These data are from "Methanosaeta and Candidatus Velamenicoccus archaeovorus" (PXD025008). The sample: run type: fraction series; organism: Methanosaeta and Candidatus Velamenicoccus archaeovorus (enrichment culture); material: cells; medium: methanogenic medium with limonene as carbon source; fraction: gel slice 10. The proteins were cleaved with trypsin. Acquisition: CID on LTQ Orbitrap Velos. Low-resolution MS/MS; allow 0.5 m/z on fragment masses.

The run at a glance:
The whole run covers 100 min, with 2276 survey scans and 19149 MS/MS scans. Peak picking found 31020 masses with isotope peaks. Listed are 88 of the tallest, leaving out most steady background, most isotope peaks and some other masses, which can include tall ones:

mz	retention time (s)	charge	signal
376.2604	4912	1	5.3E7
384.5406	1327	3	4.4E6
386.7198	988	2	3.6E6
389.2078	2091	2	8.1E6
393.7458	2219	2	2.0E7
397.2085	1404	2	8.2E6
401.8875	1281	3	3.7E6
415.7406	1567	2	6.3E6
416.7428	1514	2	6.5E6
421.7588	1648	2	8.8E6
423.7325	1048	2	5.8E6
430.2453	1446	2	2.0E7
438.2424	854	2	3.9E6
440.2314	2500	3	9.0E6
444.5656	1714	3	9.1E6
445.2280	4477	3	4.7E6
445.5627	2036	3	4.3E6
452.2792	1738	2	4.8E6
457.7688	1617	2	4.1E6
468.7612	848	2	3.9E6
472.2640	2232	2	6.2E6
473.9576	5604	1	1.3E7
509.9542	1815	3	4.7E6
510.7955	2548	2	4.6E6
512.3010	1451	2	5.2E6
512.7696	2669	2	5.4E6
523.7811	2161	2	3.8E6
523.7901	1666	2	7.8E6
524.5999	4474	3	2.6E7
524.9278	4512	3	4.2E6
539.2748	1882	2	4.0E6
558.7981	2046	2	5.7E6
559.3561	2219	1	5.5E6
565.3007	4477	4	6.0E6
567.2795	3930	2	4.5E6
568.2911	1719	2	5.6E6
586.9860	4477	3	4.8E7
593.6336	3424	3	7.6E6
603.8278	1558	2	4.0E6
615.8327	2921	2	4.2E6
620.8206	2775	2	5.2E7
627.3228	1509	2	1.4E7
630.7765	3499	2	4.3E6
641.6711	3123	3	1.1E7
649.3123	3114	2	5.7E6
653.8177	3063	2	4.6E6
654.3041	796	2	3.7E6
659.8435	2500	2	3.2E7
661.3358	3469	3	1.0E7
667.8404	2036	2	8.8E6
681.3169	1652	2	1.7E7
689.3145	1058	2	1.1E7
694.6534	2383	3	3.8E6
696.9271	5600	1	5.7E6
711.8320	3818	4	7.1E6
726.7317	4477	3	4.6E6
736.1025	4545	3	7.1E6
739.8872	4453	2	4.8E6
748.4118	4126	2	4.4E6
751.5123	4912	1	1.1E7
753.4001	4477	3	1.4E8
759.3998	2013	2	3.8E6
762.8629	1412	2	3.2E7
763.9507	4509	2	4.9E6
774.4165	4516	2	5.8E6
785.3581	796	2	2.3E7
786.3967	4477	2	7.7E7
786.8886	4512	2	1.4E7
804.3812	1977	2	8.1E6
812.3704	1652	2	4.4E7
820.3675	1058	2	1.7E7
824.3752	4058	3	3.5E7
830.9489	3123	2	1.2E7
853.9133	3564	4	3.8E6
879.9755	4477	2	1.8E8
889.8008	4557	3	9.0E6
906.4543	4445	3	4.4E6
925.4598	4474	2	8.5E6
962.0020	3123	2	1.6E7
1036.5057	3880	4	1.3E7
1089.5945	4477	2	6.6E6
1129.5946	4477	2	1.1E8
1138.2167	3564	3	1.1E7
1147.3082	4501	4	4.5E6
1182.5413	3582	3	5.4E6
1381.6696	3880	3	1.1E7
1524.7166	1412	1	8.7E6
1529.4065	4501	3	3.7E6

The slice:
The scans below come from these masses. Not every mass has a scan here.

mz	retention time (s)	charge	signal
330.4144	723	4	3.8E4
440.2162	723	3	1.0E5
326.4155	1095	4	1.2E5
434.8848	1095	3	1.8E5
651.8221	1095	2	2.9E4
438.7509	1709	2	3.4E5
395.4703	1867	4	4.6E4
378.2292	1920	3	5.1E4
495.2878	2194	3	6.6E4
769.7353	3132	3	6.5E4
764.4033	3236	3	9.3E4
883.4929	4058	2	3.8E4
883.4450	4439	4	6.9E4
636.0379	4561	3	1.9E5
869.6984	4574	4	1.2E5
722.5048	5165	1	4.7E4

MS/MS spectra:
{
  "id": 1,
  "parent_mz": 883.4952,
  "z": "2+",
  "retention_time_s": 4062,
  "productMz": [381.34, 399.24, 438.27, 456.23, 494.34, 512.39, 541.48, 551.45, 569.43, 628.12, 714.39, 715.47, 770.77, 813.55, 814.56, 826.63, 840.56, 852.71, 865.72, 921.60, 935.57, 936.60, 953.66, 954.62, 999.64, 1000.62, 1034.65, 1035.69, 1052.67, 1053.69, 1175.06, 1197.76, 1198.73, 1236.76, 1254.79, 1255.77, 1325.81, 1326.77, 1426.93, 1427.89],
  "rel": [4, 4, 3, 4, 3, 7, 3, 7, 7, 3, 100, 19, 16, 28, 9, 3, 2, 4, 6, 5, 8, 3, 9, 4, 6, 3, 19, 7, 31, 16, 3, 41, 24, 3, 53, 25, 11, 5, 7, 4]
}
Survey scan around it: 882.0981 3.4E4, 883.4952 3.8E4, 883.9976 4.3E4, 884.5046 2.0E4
Fragment matches: y6 at 714.39; y7 at 813.55; y8 at 999.64; y10 at 1197.76; y11 at 1254.79; y11^2 at 628.12; y12 at 1325.81; y13 at 1426.93; y14^2 at 770.77; b5 at 512.39; b6 at 569.43; b9 at 953.66; b10 at 1052.67; y11-18 at 1236.76; b5-18 at 494.34; b6-18 at 551.45; b9-18 at 935.57; b10-18 at 1034.65; a6 at 541.48; y6 M+1 at 715.47; y7 M+1 at 814.56; b9-18 M+1 at 936.60; b9 M+1 at 954.62; y8 M+1 at 1000.62; b10-18 M+1 at 1035.69; b10 M+1 at 1053.69; y10 M+1 at 1198.73; y11 M+1 at 1255.77; y12 M+1 at 1326.77; y13 M+1 at 1427.89
Proposed peptide: ILITAGPTWVPIDDVR
Assignment confidence: 0.99
Competing matches: none

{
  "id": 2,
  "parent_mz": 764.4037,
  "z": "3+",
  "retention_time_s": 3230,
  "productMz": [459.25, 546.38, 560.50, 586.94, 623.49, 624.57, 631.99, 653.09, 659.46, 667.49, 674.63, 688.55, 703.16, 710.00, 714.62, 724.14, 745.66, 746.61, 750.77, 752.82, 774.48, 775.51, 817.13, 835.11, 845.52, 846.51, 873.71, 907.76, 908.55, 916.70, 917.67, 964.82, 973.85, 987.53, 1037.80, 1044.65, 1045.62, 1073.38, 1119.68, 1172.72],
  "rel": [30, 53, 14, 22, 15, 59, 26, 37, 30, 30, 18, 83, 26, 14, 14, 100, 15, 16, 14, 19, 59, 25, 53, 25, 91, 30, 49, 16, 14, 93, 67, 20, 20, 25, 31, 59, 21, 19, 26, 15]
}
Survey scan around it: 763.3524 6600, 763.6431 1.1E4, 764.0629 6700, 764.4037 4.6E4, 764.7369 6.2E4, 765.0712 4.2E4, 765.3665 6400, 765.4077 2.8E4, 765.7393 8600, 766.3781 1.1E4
Fragment matches: y4 at 459.25; y5 at 546.38; y6 at 659.46; y7 at 774.48; y8 at 845.52; y9 at 916.70; y10 at 987.53; y11 at 1044.65; y12 at 1172.72; y12^2 at 586.94; y17^2 at 835.11; b5 at 623.49; b10 at 1119.68; b10^2 at 560.50; b11^2 at 624.57; b12^2 at 653.09; b13^2 at 688.55; b14^2 at 724.14; b16^2 at 817.13; b17^2 at 873.71; b19^2 at 973.85; b20^2 at 1037.80; b21^2 at 1073.38; y7 M+1 at 775.51; y8 M+1 at 846.51; y9 M+1 at 917.67; y11 M+1 at 1045.62
Proposed peptide: IMIHQPWGGVQGAAADISIQAK
Assignment confidence: 0.99
Competing matches: none

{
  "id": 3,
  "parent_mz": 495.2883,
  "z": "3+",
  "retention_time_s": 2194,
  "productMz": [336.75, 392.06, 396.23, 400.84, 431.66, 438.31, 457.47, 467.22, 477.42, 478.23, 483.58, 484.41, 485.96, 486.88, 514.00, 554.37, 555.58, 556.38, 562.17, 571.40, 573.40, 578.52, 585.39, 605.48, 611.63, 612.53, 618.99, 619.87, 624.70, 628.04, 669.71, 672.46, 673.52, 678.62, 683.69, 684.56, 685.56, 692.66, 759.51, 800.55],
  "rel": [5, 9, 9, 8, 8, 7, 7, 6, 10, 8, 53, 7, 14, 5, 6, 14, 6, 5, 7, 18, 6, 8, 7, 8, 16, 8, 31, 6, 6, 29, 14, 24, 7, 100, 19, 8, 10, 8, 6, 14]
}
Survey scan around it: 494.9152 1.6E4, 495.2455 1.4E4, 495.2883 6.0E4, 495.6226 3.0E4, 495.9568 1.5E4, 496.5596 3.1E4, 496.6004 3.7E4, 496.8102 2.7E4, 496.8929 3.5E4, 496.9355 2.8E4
Fragment matches: y3 at 438.31; y4 at 585.39; y5 at 672.46; y6 at 800.55; y6^2 at 400.84; y7^2 at 457.47; y8^2 at 514.00; y9^2 at 578.52; y10^2 at 628.04; y11^2 at 678.62; b5 at 571.40; b10^2 at 605.48; y10-18^2 at 618.99; b5-17 at 554.37; b11^2 or y11-18^2 at 669.71; y5 M+1 at 673.52
Proposed peptide: KTVEIIQSFYKK
Assignment confidence: 0.99
Competing matches: none

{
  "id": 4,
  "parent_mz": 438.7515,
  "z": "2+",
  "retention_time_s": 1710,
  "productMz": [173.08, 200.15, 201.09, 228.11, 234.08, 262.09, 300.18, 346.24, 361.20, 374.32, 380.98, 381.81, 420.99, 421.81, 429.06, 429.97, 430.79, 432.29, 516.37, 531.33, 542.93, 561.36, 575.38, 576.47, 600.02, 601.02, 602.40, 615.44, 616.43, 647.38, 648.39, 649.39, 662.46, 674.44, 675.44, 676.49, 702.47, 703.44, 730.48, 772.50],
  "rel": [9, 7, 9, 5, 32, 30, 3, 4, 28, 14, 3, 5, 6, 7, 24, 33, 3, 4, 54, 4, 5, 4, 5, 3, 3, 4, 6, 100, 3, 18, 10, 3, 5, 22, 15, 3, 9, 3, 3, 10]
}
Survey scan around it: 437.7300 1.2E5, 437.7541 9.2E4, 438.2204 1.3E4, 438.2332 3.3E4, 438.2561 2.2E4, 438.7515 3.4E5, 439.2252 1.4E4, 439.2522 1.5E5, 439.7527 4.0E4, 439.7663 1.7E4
Fragment matches: y3 at 346.24; y5 at 516.37; y6 at 615.44; y7^2 at 381.81; b2 at 262.09; b3 at 361.20; b5 at 531.33; b6 at 602.40; b7 at 730.48; a2 at 234.08; a7 at 702.47; p-18^2 at 429.97; y6 M+1 at 616.43
Proposed peptide: NFVGLAQK
Assignment confidence: 0.90
Competing matches: none

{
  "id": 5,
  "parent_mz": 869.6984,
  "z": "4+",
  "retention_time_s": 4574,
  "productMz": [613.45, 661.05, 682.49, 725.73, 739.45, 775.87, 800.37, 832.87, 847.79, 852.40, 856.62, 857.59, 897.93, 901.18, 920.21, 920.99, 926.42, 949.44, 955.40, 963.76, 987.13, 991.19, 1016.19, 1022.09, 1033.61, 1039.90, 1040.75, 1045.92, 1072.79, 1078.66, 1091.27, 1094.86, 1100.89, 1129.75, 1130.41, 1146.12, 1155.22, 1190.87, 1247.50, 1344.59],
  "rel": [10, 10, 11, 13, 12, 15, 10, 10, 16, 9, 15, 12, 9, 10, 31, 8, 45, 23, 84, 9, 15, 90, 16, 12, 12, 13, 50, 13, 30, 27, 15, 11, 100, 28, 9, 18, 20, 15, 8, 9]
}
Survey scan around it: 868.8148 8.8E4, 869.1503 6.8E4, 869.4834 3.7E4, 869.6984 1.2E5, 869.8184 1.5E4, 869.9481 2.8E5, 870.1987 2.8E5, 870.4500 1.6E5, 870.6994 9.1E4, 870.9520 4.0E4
Fragment matches: y14^2 at 775.87; y18^2 at 991.19; y19^2 at 1040.75; y20^2 at 1091.27; y21^2 at 1155.22; y22^2 at 1190.87; y23^2 at 1247.50; y25^3 at 926.42; y28^3 at 1022.09; b6 at 613.45; b18^2 at 963.76; b30^3 at 1100.89; b31^3 at 1129.75; y12^2 or y18^3 at 661.05; y16^2 or b17-18^2 at 897.93; y17^2 or y26^3 at 955.40
Proposed peptide: IEVASLSPWLAQTVADMLTEGFQEKPKETVSA
Assignment confidence: 0.99
Competing matches: none

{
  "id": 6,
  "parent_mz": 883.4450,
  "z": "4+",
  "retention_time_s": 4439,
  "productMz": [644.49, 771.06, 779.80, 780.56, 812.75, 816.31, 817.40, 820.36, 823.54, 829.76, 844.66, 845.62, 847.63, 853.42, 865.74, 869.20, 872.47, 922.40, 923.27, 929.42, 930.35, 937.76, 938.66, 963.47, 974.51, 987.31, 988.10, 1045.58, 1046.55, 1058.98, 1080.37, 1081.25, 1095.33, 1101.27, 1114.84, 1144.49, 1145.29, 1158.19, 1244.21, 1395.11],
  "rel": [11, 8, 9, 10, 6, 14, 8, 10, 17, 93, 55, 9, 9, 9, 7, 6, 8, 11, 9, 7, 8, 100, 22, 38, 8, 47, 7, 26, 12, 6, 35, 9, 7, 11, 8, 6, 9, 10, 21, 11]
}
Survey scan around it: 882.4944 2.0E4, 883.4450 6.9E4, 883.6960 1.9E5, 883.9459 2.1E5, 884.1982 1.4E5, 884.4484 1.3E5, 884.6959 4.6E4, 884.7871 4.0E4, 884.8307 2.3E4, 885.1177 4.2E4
Fragment matches: y6 at 644.49; y8 at 872.47; y15^2 at 816.31; y16^2 at 844.66; y17^2 at 937.76; y18^2 at 987.31; y19^2 at 1080.37; y23^3 at 853.42; y29^3 at 1101.27; b8 at 974.51; b9 at 1045.58; b13^2 at 779.80; b15^2 at 922.40; b19^2 at 1114.84; b20^2 at 1158.19; b24^2 at 1395.11; b24^3 at 930.35; b25^3 at 963.47; y22^3 or b14^2 at 829.76; b9 M+1 at 1046.55
Proposed peptide: VMEIKDEEAPTEWVWGEVVSTDKEVPSVTIK
Assignment confidence: 0.99
Competing matches: none

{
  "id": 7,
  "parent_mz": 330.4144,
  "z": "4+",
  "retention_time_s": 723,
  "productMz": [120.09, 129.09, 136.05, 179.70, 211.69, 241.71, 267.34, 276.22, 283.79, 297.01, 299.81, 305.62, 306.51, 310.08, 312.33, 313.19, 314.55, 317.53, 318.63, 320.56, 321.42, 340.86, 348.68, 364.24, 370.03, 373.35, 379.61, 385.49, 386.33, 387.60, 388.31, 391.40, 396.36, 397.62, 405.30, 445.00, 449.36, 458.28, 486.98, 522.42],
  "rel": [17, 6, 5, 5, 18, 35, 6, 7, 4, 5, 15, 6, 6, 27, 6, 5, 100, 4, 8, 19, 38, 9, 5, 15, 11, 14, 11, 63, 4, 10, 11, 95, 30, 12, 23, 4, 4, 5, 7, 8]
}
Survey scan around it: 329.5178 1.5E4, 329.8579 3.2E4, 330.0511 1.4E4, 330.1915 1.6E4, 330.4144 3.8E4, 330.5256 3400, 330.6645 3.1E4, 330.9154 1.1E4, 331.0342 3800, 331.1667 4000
Fragment matches: y3^2 at 211.69; y5^2 at 340.86; y8^2 at 522.42; y9^3 at 391.40; b2 at 276.22; b5^2 at 320.56; b7^2 at 449.36; y6-18^2 at 396.36; y6^2 or y3-17 at 405.30; imm. F at 120.09; imm. Y at 136.05
Proposed peptide: FKAYEEEM[+15.9949]KK
Assignment confidence: 0.95
Competing matches: none

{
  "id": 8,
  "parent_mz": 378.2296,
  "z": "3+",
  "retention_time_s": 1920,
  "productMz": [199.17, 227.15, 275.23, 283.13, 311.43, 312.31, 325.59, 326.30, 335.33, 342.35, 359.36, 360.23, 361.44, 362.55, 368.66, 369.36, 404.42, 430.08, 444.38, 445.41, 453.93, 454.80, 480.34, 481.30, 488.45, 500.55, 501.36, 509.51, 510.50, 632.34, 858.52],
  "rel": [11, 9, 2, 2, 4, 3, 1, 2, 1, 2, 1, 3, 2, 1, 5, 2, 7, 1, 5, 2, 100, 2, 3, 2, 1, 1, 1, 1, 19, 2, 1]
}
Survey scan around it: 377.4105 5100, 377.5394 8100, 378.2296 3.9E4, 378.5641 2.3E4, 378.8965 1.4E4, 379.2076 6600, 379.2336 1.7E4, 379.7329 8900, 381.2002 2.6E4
Fragment matches: y7^2 at 404.42; y8^2 at 453.93; y9^2 at 510.50; b2 at 227.15; b3 at 326.30; b8 at 858.52; y4-17 at 444.38; a2 at 199.17; y4-17 M+1 at 445.41
Proposed peptide: LLVFAQADKK
Assignment confidence: 0.90
Competing matches: none

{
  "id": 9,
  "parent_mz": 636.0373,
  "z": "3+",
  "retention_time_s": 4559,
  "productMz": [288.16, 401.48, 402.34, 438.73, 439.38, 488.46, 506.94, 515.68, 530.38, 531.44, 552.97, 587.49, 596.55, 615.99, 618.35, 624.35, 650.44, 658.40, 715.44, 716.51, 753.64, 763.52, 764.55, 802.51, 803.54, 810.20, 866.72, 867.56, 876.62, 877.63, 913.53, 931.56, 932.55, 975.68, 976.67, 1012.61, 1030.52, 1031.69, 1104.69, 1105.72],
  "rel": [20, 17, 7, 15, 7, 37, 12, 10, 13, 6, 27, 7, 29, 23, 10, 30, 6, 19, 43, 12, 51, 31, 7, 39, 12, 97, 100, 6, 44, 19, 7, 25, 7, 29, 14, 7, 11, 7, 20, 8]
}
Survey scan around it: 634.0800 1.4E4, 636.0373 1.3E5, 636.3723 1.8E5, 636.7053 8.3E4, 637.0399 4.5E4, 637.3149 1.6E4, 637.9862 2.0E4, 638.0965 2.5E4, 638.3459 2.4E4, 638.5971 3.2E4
Fragment matches: y2 at 288.16; y4 at 530.38; y5 at 658.40; y6 at 715.44; y7 at 802.51; y8 at 931.56; y9 at 1030.52; y9^2 at 515.68; b6 at 650.44; b7 at 763.52; b8 at 876.62; b8^2 at 438.73; b9 at 975.68; b9^2 at 488.46; b10 at 1104.69; b10^2 at 552.97; b11^2 at 596.55; b14^2 at 753.64; b15^2 at 810.20; b16^2 at 866.72; y8-18 at 913.53; y9-18 at 1012.61; y9-18^2 at 506.94; b11-18^2 at 587.49; b12-18^2 at 615.99; y6 M+1 at 716.51; b7 M+1 at 764.55; y7 M+1 at 803.54; b8 M+1 at 877.63; y8 M+1 at 932.55; b9 M+1 at 976.67; y9 M+1 at 1031.69; b10 M+1 at 1105.72
Proposed peptide: LPTPIQIIVESGQELIR
Assignment confidence: 0.99
Competing matches: none

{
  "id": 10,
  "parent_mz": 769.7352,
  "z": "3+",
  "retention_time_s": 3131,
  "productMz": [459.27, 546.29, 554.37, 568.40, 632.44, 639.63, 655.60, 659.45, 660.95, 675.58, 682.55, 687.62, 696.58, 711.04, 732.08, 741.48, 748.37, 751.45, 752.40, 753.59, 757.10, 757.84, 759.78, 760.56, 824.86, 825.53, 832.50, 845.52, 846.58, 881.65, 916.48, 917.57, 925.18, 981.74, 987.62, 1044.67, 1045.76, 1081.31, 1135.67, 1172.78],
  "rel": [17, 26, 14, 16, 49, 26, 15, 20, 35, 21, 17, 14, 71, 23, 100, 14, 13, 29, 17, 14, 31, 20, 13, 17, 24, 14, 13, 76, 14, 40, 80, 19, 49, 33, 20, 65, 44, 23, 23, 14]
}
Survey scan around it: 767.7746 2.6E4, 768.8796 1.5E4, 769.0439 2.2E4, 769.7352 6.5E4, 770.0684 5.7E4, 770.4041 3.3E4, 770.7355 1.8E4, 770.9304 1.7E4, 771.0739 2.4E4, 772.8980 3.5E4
Compared with scan 2, the neutral mass is about 15.99 Da heavier. The peaks in common include that scan's y4, y5, y6, y8, y9, y10, y11 and y12. Moved by the same mass, divided by the ion's charge: scan 2's b10 to 1135.67, b10^2 to 568.40, b11^2 to 632.44, b12^2 to 660.95, b13^2 to 696.58.
Fragment matches: y4 at 459.27; y5 at 546.29; y6 at 659.45; y8 at 845.52; y9 at 916.48; y10 at 987.62; y11 at 1044.67; y12 at 1172.78; b10 at 1135.67; b10^2 at 568.40; b11^2 at 632.44; b12^2 at 660.95; b13^2 at 696.58; b14^2 at 732.08; b16^2 at 824.86; b17^2 at 881.65; b18^2 at 925.18; b19^2 at 981.74; b21^2 at 1081.31; b13-18^2 at 687.62; y8 M+1 at 846.58; y9 M+1 at 917.57
Proposed peptide: IM[+15.9949]IHQPWGGVQGAAADISIQAK
Assignment confidence: 0.98
Competing matches: none

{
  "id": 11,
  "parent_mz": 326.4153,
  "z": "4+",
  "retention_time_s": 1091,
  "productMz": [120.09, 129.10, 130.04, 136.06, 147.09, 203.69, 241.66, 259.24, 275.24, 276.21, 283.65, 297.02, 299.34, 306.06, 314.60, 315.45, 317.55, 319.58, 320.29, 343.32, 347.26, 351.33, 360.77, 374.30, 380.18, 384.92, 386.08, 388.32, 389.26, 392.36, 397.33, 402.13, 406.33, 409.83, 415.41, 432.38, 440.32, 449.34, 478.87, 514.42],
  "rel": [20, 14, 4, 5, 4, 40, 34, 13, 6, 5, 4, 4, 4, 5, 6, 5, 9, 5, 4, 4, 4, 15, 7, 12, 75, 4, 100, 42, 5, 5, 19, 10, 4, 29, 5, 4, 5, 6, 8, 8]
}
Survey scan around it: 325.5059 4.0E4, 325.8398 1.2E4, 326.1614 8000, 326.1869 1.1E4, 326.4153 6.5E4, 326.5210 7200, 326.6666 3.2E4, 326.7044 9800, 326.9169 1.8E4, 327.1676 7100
Against scan 7, the neutral mass is about 16.00 Da lighter. Shared peaks include that scan's b5^2 and b7^2. Moved by the same mass, divided by the ion's charge: scan 7's y3^2 to 203.69, y8^2 to 514.42, y9^3 to 386.08.
Fragment matches: y1 at 147.09; y2 at 275.24; y3 at 406.33; y3^2 at 203.69; y6^2 at 397.33; y7^2 at 478.87; y8^2 at 514.42; y9^3 at 386.08; b3 at 347.26; b5^2 at 320.29; b7^2 at 449.34; y1-18 at 129.10; y3-18 or y6-18^2 at 388.32; imm. F at 120.09; imm. Y at 136.06
Proposed peptide: FKAYEEEMKK
Assignment confidence: 0.99
Competing matches: none

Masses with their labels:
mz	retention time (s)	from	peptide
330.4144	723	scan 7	FKAYEEEM[+15.9949]KK
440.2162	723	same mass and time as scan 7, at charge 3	FKAYEEEM[+15.9949]KK
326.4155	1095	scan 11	FKAYEEEMKK
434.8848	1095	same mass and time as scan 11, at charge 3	FKAYEEEMKK
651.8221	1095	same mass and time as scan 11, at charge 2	FKAYEEEMKK
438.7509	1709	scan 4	NFVGLAQK
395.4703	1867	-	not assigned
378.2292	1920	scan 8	LLVFAQADKK
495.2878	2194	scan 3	KTVEIIQSFYKK
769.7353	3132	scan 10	IM[+15.9949]IHQPWGGVQGAAADISIQAK
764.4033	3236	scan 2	IMIHQPWGGVQGAAADISIQAK
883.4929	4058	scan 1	ILITAGPTWVPIDDVR
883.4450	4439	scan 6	VMEIKDEEAPTEWVWGEVVSTDKEVPSVTIK
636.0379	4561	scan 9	LPTPIQIIVESGQELIR
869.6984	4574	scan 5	IEVASLSPWLAQTVADMLTEGFQEKPKETVSA
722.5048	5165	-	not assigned